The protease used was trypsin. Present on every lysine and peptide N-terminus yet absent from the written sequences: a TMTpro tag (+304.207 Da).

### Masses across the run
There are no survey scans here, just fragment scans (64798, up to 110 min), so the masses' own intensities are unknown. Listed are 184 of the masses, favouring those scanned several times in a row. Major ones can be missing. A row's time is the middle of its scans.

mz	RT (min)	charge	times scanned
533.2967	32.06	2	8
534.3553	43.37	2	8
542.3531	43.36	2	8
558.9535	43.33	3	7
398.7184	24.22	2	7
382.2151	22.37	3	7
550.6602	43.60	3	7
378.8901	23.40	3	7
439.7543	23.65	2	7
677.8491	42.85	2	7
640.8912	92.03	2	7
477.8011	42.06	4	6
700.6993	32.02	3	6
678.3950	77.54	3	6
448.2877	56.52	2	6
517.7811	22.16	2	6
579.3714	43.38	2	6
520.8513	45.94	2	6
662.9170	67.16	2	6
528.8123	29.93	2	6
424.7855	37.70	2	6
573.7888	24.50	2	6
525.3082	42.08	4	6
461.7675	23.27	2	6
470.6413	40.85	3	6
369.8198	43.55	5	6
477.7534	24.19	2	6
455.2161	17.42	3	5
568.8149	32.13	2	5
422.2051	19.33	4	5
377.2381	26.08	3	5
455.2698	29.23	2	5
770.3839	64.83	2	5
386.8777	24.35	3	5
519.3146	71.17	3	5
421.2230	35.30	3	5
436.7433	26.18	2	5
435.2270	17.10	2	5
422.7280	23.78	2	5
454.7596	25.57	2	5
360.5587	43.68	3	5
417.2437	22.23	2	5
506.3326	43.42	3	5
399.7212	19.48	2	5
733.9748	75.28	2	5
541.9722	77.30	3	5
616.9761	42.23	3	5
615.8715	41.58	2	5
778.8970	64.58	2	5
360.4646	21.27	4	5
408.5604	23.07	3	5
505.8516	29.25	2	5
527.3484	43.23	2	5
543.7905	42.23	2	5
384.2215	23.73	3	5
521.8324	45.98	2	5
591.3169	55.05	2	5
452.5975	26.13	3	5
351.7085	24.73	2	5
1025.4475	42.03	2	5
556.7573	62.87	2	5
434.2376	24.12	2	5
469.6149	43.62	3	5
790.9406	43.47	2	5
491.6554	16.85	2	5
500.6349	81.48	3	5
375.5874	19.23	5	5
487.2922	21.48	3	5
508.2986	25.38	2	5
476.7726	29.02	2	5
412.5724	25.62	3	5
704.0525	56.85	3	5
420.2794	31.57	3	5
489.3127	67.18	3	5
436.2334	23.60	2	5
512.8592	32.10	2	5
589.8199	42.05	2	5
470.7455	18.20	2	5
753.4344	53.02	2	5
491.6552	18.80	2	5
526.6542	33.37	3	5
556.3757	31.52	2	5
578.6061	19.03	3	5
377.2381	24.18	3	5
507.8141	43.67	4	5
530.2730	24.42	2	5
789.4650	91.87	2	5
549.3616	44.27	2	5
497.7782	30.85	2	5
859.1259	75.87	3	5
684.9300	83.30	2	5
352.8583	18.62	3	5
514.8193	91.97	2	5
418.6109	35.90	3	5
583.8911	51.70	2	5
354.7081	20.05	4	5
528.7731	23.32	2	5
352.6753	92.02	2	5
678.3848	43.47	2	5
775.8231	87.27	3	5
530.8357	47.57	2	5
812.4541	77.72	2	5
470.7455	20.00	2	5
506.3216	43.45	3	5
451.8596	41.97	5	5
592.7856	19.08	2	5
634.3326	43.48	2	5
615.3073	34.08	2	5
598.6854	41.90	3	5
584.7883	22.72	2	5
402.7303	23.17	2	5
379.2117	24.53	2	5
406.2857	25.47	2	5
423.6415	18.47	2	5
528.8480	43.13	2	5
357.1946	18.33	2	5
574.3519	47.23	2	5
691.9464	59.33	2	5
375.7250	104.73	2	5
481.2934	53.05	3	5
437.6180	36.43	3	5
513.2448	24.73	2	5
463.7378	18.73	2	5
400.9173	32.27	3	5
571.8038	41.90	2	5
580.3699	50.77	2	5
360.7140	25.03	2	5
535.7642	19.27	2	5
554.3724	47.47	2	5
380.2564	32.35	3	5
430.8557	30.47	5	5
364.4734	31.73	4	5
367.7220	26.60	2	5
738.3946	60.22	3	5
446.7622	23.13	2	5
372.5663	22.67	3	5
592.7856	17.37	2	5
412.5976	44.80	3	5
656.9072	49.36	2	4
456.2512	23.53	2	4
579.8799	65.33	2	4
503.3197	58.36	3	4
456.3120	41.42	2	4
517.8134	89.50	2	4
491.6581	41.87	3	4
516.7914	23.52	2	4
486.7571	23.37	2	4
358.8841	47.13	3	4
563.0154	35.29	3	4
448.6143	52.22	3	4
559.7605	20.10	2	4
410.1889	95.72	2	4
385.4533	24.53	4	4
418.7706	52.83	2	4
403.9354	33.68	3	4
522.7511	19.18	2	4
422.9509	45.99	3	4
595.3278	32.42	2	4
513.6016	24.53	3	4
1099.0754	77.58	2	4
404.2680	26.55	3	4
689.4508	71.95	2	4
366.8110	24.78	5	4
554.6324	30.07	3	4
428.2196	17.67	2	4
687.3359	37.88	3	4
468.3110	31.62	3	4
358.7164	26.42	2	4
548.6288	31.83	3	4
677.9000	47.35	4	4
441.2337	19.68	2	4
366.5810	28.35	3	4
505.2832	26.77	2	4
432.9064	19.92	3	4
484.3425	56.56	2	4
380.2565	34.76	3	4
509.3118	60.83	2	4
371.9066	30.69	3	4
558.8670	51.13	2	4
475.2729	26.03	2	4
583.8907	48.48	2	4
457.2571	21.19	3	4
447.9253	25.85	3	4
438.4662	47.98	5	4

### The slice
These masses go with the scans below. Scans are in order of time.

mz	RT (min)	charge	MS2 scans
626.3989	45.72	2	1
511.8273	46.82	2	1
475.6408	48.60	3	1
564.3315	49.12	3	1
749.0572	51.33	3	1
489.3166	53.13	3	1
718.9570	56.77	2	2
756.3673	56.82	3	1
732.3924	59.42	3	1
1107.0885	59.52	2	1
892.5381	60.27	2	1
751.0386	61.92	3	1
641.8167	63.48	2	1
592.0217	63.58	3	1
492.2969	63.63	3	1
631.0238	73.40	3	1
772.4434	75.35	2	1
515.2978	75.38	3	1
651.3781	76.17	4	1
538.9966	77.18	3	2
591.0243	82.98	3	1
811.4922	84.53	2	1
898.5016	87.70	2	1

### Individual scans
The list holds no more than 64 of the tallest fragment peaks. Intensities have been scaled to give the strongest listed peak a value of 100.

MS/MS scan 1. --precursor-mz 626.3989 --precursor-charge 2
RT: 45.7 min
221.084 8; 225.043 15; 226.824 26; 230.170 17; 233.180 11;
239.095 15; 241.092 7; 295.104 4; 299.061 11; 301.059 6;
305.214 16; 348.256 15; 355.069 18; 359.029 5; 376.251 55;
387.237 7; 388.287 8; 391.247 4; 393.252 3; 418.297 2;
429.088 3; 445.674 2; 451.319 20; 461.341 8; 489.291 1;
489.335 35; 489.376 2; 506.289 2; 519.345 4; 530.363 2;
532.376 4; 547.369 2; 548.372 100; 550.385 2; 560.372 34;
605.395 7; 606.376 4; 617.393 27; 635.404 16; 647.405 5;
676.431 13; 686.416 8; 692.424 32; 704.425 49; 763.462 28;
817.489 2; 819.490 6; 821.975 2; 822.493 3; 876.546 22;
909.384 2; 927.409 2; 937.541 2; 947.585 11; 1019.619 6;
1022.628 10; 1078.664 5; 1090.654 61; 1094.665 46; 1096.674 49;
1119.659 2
Ion assignments: whole tag = 305.214; a1 = 348.256; b1 = 376.251; y1 = 451.319; a2 = 461.341; b2 = 489.335; y2-H2O = 530.363; a3 = 532.376; y2 = 548.372; b3 = 560.372; b4 = 617.393; y3 = 635.404; a5 = 676.431; b5-H2O = 686.416; y4 = 692.424; b5 = 704.425; y5 = 763.462; y6 = 876.546
Candidates:
#1 ALAGSPK | 0.99

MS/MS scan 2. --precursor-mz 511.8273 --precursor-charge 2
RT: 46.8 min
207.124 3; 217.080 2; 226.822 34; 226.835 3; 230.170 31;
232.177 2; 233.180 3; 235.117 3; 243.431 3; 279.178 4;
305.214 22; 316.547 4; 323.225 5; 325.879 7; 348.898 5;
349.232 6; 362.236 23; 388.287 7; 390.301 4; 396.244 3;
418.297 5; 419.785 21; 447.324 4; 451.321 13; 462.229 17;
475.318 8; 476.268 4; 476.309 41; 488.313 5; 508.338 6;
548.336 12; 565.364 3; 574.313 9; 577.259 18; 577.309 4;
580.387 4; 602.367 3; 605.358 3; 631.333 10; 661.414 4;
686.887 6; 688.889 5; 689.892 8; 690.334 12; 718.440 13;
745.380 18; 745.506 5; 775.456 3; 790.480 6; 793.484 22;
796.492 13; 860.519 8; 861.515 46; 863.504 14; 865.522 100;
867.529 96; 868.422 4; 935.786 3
Ion assignments: no ion series assigned
Candidates: none found
A peptide near this m/z would explain some peaks: GPDGNVLDASER (3+), giving y4 = 462.229; b3 = 574.313; y5 = 577.259; b4 = 631.333; b5 = 745.380

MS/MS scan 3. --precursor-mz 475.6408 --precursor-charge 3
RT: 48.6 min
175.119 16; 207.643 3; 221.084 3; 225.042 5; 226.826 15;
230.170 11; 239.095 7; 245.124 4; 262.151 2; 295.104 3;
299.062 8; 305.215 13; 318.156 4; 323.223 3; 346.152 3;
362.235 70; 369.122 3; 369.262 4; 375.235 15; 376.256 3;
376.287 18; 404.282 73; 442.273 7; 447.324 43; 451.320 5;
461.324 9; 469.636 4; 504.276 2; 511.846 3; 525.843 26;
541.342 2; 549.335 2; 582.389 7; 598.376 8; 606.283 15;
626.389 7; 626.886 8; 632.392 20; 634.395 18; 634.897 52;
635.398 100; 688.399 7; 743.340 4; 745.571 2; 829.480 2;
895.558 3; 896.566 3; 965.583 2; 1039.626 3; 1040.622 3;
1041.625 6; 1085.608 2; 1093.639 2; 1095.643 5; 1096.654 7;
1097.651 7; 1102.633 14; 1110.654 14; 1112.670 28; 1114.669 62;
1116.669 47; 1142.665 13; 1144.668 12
Ion assignments: y1 = 175.119; y2-NH3 = 245.124; y2 = 262.151; whole tag = 305.215; b1++ = 369.262; y3 = 375.235; b3++ = 461.324; prec-H2O+++ = 469.636; y4 = 504.276; b4++ = 525.843; b5++ = 582.389; y6 = 688.399
Candidates:
#1 KALELSR | 0.90

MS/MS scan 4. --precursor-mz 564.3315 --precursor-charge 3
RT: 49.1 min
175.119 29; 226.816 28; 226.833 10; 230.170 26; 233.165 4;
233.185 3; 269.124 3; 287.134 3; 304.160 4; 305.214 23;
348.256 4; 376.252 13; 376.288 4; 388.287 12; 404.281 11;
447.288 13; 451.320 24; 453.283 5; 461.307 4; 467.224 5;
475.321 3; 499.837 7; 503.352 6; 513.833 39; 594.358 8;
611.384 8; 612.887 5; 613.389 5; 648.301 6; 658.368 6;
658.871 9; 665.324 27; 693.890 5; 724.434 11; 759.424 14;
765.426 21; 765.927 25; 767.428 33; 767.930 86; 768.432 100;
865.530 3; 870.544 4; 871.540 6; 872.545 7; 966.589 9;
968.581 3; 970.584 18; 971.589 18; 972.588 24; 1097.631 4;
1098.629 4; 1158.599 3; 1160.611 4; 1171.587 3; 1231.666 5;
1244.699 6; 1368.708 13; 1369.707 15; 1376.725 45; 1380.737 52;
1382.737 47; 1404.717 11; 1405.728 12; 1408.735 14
Ion assignments: y1 = 175.119; y2-NH3 = 287.134; y2 = 304.160; whole tag = 305.214; a1 = 348.256; b1 = 376.252; b2 = 447.288; y3 = 467.224; b4++ = 513.833; b3 = 594.358; b6++ = 612.887; b6++ isotope = 613.389; y5-NH3 = 648.301; y8++ = 658.368; y5 = 665.324; y6 = 1097.631; y6 isotope = 1098.629; y7 = 1244.699
Candidates:
#1 AAFKPTYER | 0.99

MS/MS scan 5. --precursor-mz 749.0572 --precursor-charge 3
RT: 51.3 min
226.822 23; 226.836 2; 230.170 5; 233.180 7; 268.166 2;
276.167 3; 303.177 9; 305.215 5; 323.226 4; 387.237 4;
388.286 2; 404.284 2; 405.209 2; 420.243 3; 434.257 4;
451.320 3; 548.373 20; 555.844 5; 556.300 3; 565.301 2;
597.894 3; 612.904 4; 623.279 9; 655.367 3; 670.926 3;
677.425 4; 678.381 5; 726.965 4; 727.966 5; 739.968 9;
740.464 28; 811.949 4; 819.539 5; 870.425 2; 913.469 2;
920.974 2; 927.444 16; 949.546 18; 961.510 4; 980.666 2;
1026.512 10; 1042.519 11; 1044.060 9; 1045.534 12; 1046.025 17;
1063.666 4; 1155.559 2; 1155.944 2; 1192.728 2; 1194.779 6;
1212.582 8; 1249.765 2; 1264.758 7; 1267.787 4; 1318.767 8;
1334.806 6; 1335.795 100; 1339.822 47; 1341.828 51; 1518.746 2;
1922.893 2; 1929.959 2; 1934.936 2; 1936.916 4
Ion assignments: y2 = 276.167; whole tag = 305.215; y3 = 405.209; b1 = 420.243; y4 = 623.279; b6++ = 655.367; b9++ = 811.949; y12++ = 913.469
Candidates:
#1 DQAEKEVVDW(+31.99)ETR | 0.40

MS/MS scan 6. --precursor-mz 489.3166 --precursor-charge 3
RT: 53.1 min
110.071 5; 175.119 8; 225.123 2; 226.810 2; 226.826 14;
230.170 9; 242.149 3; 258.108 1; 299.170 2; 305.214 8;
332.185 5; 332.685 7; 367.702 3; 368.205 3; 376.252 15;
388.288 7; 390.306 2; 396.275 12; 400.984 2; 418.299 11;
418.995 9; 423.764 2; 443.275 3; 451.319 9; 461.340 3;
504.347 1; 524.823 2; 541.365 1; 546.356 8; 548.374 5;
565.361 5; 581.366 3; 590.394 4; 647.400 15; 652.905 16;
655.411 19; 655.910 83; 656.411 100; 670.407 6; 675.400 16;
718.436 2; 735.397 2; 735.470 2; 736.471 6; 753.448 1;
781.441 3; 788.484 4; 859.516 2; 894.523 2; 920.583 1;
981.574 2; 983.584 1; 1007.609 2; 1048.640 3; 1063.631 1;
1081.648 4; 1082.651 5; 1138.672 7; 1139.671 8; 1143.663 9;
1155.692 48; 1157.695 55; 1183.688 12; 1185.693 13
Ion assignments: y1 = 175.119; whole tag = 305.214; a1 = 390.306; y4++ = 396.275; b1 = 418.299; y6++ = 524.823; b2 = 546.356; y2-NH3 = 590.394; a3 = 647.400; b3 = 675.400; b4 = 788.484; b5 = 859.516; y5 = 920.583; y6 = 1048.640
Candidates:
#1 LQELAKR | 0.45
#2 IQELAKR | 0.45
Mass alone cannot separate the I and L versions.

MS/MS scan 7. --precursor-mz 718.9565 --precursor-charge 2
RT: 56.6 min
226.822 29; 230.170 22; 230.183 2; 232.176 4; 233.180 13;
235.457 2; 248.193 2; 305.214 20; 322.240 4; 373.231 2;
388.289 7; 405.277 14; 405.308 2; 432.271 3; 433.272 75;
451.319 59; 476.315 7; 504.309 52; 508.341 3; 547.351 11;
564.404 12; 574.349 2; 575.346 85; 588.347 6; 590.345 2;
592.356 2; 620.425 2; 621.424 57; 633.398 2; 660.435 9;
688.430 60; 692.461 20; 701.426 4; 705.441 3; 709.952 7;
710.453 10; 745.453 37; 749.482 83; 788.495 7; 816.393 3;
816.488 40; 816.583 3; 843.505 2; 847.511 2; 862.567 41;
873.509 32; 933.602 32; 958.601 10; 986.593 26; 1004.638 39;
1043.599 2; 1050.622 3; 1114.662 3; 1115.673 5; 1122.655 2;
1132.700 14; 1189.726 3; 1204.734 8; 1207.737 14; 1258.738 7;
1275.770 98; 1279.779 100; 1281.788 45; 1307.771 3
Ion assignments: whole tag = 305.214; a1 = 405.277; b1 = 433.272; y1 = 451.319; a2 = 476.315; b2 = 504.309; a3 = 547.351; y2 = 564.404; b3 = 575.346; y3 = 621.424; a4 = 660.435; b4 = 688.430; y4 = 692.461; prec-H2O++ = 709.952; prec-H2O++ isotope = 710.453; b5 = 745.453; y5 = 749.482; a6 = 788.495; b6 = 816.488; y6 = 862.567; b7 = 873.509; y7 = 933.602; a8 = 958.601; b8 = 986.593; y8 = 1004.638
Candidates:
#1 QAALGAGLK | 0.99

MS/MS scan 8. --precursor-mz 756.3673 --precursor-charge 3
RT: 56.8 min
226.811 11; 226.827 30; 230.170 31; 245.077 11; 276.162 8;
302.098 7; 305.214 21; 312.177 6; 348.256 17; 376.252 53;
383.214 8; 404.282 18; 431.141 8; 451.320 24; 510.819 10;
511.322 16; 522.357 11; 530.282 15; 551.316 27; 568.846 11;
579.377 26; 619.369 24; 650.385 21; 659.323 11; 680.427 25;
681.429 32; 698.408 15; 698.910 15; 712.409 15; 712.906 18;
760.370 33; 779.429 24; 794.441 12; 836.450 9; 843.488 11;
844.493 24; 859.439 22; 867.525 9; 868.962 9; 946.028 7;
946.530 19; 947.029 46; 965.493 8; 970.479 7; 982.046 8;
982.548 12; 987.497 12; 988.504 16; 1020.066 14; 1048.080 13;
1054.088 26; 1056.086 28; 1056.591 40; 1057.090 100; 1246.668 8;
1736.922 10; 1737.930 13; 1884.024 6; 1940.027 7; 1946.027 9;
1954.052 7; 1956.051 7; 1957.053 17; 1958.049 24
Ion assignments: whole tag = 305.214; y2 = 312.177; y3 = 383.214; b1 = 404.282; y4 = 530.282; b2 = 551.316; b3 = 650.385; y5 = 659.323; y6 = 760.370; b4 = 779.429; b5 = 836.450; y7 = 859.439; b6 = 965.493; y8-NH3 = 970.479; y8 = 987.497
Candidates:
#1 VM(+15.99)VEGEDEAQVTEFAHR | 0.99

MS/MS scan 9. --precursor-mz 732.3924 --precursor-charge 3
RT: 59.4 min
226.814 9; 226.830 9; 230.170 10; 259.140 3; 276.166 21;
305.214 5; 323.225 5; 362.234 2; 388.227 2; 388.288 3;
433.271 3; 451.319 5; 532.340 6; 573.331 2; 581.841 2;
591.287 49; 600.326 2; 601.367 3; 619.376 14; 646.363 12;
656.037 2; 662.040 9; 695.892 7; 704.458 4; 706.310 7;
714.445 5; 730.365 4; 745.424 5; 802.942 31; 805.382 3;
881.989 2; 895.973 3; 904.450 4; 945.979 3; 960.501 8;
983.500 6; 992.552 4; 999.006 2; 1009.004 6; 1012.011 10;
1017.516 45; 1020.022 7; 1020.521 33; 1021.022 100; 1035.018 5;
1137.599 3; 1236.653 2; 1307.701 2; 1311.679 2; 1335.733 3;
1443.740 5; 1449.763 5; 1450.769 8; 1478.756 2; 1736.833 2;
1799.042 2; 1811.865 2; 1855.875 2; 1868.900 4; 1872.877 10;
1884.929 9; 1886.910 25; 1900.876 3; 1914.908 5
Ion assignments: y2-NH3 = 259.140; y2 = 276.166; whole tag = 305.214; a3 = 573.331; b5++ = 581.841; y4 = 591.287; b6++ = 646.363; b7++ = 695.892; y5 = 706.310; b4 = 730.365; b8++ = 745.424; b9++ = 802.942; y6 = 805.382; b10++ = 895.973; y7 = 904.450; b11++ = 960.501
Candidates:
#1 D(-18.01)QAEKEVVDWETR | 0.60
#2 DQAE(-18.01)KEVVDWETR | 0.25
Same sequence; the site is what is uncertain.

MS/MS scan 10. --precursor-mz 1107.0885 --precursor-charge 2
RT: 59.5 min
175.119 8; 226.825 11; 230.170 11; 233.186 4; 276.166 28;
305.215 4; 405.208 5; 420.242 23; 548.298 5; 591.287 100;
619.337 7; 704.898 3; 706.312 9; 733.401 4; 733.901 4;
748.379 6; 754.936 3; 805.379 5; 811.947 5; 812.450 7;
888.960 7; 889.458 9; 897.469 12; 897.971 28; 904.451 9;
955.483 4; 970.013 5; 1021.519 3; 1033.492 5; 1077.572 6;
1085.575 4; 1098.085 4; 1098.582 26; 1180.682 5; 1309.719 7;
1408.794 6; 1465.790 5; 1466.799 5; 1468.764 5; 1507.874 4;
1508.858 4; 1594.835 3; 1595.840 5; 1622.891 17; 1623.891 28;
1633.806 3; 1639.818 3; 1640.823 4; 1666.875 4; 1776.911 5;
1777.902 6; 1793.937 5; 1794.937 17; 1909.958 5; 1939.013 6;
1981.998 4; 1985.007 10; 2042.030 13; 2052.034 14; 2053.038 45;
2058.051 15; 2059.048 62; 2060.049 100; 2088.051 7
Ion assignments: y1 = 175.119; y2 = 276.166; whole tag = 305.215; y3 = 405.208; b1 = 420.242; b2 = 548.298; y4 = 591.287; b3 = 619.337; b7++ = 704.898; y5 = 706.312; y9++ = 733.401; y9++ isotope = 733.901; b4 = 748.379; y6 = 805.379; b9++ = 811.947; b9++ isotope = 812.450; y12-NH3++ = 888.960; y12-NH3++ isotope = 889.458; y12++ = 897.469; y7 = 904.451; y8 = 1033.492; prec-H2O++ = 1098.085; prec-NH3++ = 1098.582; b5 = 1180.682; b6 = 1309.719; b7 = 1408.794; y9 = 1465.790; y9 isotope = 1466.799; y10 = 1594.835; y10 isotope = 1595.840; b9 = 1622.891; b9 isotope = 1623.891; y12-NH3 = 1776.911; y12-NH3 isotope = 1777.902; y12 = 1793.937
Candidates:
#1 DQAEKEVVDWETR | 0.99

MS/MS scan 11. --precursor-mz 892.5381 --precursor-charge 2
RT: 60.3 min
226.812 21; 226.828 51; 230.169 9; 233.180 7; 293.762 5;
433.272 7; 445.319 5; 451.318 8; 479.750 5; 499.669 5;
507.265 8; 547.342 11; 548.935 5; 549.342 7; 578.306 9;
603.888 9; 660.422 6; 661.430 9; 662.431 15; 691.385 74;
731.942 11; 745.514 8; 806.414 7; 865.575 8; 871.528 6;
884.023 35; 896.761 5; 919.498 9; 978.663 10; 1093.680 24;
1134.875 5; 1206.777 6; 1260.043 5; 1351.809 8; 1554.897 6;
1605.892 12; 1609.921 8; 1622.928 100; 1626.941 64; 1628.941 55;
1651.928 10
Ion assignments: b1 = 433.272; y4 = 507.265; y5 = 578.306; b5++ = 603.888; y6 = 691.385; b8++ = 731.942; y7 = 806.414; b2 = 865.575; prec-NH3++ = 884.023; y8 = 919.498; b3 = 978.663; b4 = 1093.680; b5 = 1206.777; y9 = 1351.809
Candidates:
#1 QKIDLAGQFR | 0.99

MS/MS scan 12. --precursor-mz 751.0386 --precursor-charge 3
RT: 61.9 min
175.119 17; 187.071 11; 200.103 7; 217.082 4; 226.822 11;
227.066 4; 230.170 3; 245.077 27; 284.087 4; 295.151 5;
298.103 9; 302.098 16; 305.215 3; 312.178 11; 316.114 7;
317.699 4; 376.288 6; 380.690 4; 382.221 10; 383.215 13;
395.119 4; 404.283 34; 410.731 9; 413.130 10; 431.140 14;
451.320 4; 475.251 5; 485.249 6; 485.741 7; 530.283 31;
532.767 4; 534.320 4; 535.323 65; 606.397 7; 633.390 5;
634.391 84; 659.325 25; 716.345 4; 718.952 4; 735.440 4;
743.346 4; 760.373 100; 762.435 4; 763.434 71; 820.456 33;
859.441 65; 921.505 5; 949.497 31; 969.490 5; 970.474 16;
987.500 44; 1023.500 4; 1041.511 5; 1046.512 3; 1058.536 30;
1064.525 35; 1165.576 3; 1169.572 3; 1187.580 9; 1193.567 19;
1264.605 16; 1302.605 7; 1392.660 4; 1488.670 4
Relative to scan 8, this peptide measures about 15.99 Da lighter. Recurring here: scan 8's b1, y2, y3, y4, y5, y6, y7 and y8. Shifted by that mass: that scan's b2 to 535.323, b3 to 634.391, b4 to 763.434, b5 to 820.456, b6 to 949.497.
Ion assignments: y1 = 175.119; internal-EG = 187.071; internal-AQ = 200.103; internal-ED-CO = 217.082; internal-ED-H2O = 227.066; internal-ED = 245.077; internal-GED-H2O = 284.087; y2-NH3 = 295.151; internal-EGE-H2O = 298.103; internal-GED = 302.098; whole tag = 305.215; y2 = 312.178; internal-EGE = 316.114; a1 = 376.288; y6++ = 380.690; y3 = 383.215; b1 = 404.283; internal-EGED = 431.140; y8-H2O++ = 485.249; y8-NH3++ = 485.741; y4 = 530.283; b2 = 535.323; a3 = 606.397; b3 = 634.391; y5 = 659.325; a4 = 735.440; y6-NH3 = 743.346; y6 = 760.373; b4 = 763.434; b5 = 820.456; y7 = 859.441; a6 = 921.505; b6 = 949.497; y8-H2O = 969.490; y8-NH3 = 970.474; y8 = 987.500; y9-NH3 = 1041.511; b7-H2O = 1046.512; y9 = 1058.536; b7 = 1064.525; a8 = 1165.576; y10-H2O = 1169.572; y10 = 1187.580; b8 = 1193.567; b9 = 1264.605; y11 = 1302.605; b10 = 1392.660; y13 = 1488.670
Candidates:
#1 VMVEGEDEAQVTEFAHR | 0.99

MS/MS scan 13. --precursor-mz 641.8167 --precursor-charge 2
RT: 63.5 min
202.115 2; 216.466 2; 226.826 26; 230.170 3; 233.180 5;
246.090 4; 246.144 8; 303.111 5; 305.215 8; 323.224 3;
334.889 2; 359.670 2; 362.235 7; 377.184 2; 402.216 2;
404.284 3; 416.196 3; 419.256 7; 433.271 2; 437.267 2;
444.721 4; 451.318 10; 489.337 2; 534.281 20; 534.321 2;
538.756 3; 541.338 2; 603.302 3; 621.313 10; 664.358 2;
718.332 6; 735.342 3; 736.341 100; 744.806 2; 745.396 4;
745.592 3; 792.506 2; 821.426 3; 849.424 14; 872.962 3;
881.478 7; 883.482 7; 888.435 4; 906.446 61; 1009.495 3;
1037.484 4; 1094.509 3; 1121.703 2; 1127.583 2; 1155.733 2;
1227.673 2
Ion assignments: internal-GMG = 246.090; y3 = 246.144; internal-GMGG = 303.111; whole tag = 305.215; b1 = 362.235; y4 = 377.184; b2 = 419.256; b3 = 534.281; b4-H2O = 603.302; b4 = 621.313; b5-H2O = 718.332; b5 = 736.341; a6 = 821.426; b6 = 849.424; b7-H2O = 888.435; b7 = 906.446; a8 = 1009.495; b8 = 1037.484; b9 = 1094.509
Candidates:
#1 GGN(+0.98)SDIGMGGI | 0.99

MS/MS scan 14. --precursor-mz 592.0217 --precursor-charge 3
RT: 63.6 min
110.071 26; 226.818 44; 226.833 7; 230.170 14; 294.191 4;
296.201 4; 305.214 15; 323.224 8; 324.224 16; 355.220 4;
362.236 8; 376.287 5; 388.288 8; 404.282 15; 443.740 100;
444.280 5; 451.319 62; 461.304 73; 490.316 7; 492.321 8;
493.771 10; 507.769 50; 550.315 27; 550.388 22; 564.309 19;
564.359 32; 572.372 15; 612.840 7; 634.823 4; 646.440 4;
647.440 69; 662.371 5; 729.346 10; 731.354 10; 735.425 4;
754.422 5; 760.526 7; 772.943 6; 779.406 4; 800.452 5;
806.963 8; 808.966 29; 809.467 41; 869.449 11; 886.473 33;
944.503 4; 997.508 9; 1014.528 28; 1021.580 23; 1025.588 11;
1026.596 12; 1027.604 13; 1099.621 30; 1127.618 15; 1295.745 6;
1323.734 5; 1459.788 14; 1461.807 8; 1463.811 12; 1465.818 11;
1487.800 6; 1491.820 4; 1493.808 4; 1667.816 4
Ion assignments: whole tag = 305.214; y3++ = 324.224; b4++ = 443.740; y1 = 451.319; b5++ = 507.769; y2 = 550.388; b6++ = 564.309; b7++ = 612.840; y3 = 647.440; b8++ = 662.371; b3-NH3 = 754.422; y4 = 760.526; b4-NH3 = 869.449; b4 = 886.473; b5-NH3 = 997.508; b5 = 1014.528; a6 = 1099.621; b6 = 1127.618; a8 = 1295.745; b8 = 1323.734
Candidates:
#1 RFYDQLPVK | 0.99

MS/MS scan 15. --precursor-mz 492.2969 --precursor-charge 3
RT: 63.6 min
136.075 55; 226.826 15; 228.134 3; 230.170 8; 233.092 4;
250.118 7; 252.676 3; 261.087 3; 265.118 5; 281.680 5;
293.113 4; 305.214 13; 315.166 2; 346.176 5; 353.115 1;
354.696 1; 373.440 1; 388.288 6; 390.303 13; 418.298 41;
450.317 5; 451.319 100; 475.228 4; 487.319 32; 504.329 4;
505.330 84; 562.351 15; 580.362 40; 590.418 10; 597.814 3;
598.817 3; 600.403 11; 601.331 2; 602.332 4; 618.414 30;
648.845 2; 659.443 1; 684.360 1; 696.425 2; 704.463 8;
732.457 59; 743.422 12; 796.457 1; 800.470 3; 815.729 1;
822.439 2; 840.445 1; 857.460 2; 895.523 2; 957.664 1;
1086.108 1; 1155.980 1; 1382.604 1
Ion assignments: immonium Y = 136.075; internal-LN = 228.134; internal-YE-CO = 265.118; y2-H2O++ = 281.680; internal-YE = 293.113; whole tag = 305.214; internal-SLN = 315.166; a1 = 390.303; b1 = 418.298; y1 = 451.319; b2-H2O = 487.319; b2 = 505.330; y2-H2O = 562.351; y2 = 580.362; a3 = 590.418; b3-H2O = 600.403; b3 = 618.414; a4 = 704.463; b4 = 732.457; y3 = 743.422; y4-NH3 = 840.445; y4 = 857.460; b5 = 895.523
Candidates:
#1 ISLNYEK | 0.99

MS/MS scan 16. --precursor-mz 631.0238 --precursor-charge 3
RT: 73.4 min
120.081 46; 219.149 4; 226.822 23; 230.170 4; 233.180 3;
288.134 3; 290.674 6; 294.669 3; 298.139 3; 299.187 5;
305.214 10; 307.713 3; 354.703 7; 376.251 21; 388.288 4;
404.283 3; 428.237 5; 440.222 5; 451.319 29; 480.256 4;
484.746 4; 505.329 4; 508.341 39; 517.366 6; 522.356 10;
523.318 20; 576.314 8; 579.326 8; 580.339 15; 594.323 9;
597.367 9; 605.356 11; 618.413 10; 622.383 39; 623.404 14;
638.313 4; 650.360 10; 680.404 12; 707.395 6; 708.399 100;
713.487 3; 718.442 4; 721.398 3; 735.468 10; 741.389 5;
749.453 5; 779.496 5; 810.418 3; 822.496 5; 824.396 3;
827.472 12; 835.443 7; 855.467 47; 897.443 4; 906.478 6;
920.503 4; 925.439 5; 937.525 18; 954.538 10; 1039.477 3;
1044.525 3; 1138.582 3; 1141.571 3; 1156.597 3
Ion assignments: immonium F = 120.081; whole tag = 305.214; b1 = 376.251; y1 = 451.319; y2 = 508.341; b2 = 523.318; b3 = 580.339; y3-NH3 = 605.356; y3 = 622.383; a4 = 680.404; b4 = 708.399; y4-NH3 = 718.442; y4 = 735.468; y5 = 822.496; a5 = 827.472; b5 = 855.467; y6-NH3 = 920.503; y6 = 937.525; b6 = 954.538; b8-H2O = 1138.582; b8 = 1156.597
Candidates:
#1 AFGQFVN(+0.98)SLNGK | 0.99

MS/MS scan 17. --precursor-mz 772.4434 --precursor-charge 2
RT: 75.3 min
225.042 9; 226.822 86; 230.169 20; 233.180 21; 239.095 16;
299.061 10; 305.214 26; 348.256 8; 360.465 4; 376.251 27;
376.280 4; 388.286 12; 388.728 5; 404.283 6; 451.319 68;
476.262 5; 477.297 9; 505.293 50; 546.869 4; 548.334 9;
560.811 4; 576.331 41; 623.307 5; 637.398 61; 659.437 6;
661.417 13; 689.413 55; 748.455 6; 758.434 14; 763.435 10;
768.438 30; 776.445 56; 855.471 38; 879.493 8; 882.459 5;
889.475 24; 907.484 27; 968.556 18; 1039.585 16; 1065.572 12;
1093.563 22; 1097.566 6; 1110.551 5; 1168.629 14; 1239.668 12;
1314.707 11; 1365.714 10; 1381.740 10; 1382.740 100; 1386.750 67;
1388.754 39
Ion assignments: whole tag = 305.214; a1 = 348.256; b1 = 376.251; y1 = 451.319; y5-NH3++ = 476.262; a2 = 477.297; b2 = 505.293; a3 = 548.334; b3 = 576.331; y2 = 637.398; a4 = 661.417; b4 = 689.413; a5 = 748.455; b5-H2O = 758.434; prec-H2O++ = 763.435; y3 = 768.438; b5 = 776.445; y4 = 855.471; a6 = 879.493; b6-H2O = 889.475; b6 = 907.484; y5 = 968.556; y6 = 1039.585; a7 = 1065.572; b7 = 1093.563; y7 = 1168.629
Candidates:
#1 AEALSMWK | 0.99

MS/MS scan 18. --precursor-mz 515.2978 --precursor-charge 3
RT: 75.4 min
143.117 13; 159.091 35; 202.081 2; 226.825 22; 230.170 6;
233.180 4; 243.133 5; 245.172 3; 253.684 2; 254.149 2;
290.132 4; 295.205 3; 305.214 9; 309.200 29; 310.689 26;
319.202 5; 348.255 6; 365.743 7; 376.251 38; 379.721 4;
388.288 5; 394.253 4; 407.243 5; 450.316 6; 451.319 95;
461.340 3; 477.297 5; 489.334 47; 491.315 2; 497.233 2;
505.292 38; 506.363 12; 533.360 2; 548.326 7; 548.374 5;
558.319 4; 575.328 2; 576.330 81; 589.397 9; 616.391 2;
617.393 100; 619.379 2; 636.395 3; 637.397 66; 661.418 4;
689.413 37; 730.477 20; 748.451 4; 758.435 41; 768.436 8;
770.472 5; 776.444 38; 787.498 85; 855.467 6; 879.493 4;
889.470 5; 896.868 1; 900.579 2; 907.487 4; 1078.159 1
Same neutral mass as scan 17, in a different charge state and at about the same time. Recurring here: that scan's b3, b4, b5, b6, y1, y2, y3 and y4.
Ion assignments: immonium W = 159.091; whole tag = 305.214; y2-NH3++ = 310.689; y2++ = 319.202; a1 = 348.255; b1 = 376.251; y1 = 451.319; a2 = 477.297; b2 = 505.292; b3-H2O = 558.319; b3 = 576.330; y2 = 637.397; a4 = 661.418; b4 = 689.413; a5 = 748.451; b5-H2O = 758.435; y3 = 768.436; b5 = 776.444; y4 = 855.467; a6 = 879.493; b6-H2O = 889.470; b6 = 907.487
Candidates:
#1 AEALSMWK | 0.99

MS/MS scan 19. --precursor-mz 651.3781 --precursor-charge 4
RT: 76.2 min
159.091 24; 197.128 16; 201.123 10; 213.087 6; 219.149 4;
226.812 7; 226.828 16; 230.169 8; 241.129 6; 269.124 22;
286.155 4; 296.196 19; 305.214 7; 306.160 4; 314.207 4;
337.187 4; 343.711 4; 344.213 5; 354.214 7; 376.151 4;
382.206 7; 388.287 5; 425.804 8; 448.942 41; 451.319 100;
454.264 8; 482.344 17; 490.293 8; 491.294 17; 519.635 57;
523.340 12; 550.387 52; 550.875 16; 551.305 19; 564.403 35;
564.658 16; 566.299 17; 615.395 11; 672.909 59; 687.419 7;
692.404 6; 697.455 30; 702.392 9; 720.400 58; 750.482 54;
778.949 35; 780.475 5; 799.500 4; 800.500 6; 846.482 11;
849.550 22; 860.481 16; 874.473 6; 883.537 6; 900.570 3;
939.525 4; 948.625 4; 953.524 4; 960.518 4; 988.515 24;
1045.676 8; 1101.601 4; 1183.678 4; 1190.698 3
Ion assignments: immonium W = 159.091; internal-DP = 213.087; whole tag = 305.214; internal-PDY = 376.151; b2++ = 425.804; b6+++ = 448.942; y1 = 451.319; b3++ = 482.344; b8+++ = 519.635; y2 = 550.387; b4++ = 550.875; b5++ = 615.395; b6++ = 672.909; y3 = 697.455; b8++ = 778.949; b9++ = 860.481; y4 = 883.537; b10++ = 953.524
Candidates:
#1 KLIHEDPDYWFVK | 0.99

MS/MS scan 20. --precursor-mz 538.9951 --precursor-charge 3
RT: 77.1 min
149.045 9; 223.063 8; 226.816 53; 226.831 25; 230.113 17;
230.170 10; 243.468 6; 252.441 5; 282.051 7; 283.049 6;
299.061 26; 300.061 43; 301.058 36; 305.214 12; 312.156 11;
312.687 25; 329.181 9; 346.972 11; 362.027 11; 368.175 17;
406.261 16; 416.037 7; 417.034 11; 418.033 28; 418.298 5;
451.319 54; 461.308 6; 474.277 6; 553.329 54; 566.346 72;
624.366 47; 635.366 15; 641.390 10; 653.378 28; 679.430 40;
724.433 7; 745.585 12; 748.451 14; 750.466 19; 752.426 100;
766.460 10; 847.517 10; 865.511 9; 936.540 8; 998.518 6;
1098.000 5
Ion assignments: whole tag = 305.214; b1 = 406.261; y1 = 451.319; b2 = 553.329; y2 = 566.346; b3 = 624.366; y3 = 679.430; a4 = 724.433; y4 = 750.466; b4 = 752.426; b5 = 865.511; b6 = 936.540
Candidates:
#1 TFAQLALDK | 0.99

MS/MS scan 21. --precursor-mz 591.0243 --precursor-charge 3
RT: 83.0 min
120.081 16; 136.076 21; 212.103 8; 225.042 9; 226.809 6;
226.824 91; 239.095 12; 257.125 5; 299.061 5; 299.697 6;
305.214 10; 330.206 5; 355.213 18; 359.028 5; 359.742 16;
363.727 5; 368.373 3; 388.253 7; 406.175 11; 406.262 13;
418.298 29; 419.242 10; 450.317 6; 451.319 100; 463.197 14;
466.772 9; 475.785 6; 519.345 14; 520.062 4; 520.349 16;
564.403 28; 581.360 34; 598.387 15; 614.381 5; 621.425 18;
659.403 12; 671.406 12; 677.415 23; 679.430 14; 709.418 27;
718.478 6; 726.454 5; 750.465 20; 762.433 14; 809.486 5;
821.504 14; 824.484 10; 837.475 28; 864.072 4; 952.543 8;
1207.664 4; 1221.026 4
Ion assignments: immonium Y = 136.076; internal-QQ = 257.125; whole tag = 305.214; b1 = 418.298; y1 = 451.319; y2 = 564.403; b2 = 581.360; y3 = 679.430; b3 = 709.418; y4 = 750.465; a4 = 809.486; y5 = 821.504; b4 = 837.475; b8 = 1207.664
Candidates:
#1 LYQQLAADLK | 0.99

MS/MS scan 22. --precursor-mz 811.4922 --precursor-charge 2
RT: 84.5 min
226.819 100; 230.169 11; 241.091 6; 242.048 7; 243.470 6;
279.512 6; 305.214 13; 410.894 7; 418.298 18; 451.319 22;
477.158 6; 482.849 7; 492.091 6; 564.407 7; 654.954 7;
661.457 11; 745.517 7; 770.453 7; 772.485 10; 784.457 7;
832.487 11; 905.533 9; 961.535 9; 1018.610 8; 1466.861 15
Ion assignments: whole tag = 305.214; b1 = 418.298; y1 = 451.319; y2 = 564.407; y3 = 661.457; y4-H2O = 772.485; b4 = 832.487; y5 = 905.533; b5 = 961.535; y6 = 1018.610
Candidates:
#1 LWLDEPLK | 0.99

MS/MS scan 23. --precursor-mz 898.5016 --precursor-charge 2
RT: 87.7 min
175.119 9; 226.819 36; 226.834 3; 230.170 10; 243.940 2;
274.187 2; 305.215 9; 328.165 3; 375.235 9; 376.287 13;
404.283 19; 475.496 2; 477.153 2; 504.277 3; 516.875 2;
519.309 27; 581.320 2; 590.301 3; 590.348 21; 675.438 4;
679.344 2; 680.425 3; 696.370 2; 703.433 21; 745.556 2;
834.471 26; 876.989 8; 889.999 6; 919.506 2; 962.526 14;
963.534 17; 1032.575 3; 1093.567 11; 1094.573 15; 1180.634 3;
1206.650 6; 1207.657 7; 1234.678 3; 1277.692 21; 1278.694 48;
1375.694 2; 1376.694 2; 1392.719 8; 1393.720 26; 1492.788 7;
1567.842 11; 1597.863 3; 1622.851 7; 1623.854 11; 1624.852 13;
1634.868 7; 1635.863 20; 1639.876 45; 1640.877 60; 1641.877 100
Ion assignments: y1 = 175.119; y2 = 274.187; whole tag = 305.215; y3 = 375.235; a1 = 376.287; b1 = 404.283; y4 = 504.277; b2 = 519.309; b3 = 590.348; a4 = 675.438; b4 = 703.433; b5 = 834.471; y8 = 962.526; b7 = 1032.575; y9 = 1093.567; y9 isotope = 1094.573; y10 = 1206.650; y10 isotope = 1207.657; y11 = 1277.692; y12-NH3 = 1375.694; y12-NH3 isotope = 1376.694; y12 = 1392.719
Candidates:
#1 VDAIMPTFIETVR | 0.99

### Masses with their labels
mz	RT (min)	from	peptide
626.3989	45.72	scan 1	ALAGSPK
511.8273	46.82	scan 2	unknown
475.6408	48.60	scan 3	KALELSR
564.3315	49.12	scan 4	AAFKPTYER
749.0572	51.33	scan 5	DQAEKEVVDW(+31.99)ETR (only a guess)
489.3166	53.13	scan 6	LQELAKR (I or L uncertain)
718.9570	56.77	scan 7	QAALGAGLK
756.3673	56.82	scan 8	VM(+15.99)VEGEDEAQVTEFAHR
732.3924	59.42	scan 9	D(-18.01)QAEKEVVDWETR (site uncertain)
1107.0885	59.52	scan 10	DQAEKEVVDWETR
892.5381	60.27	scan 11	QKIDLAGQFR
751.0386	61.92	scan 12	VMVEGEDEAQVTEFAHR
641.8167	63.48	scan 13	GGN(+0.98)SDIGMGGI
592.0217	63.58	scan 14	RFYDQLPVK
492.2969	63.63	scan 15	ISLNYEK
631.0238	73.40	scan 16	AFGQFVN(+0.98)SLNGK
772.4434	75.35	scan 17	AEALSMWK
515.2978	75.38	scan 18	AEALSMWK
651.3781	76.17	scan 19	KLIHEDPDYWFVK
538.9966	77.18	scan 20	TFAQLALDK
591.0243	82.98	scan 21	LYQQLAADLK
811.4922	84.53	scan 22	LWLDEPLK
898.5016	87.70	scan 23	VDAIMPTFIETVR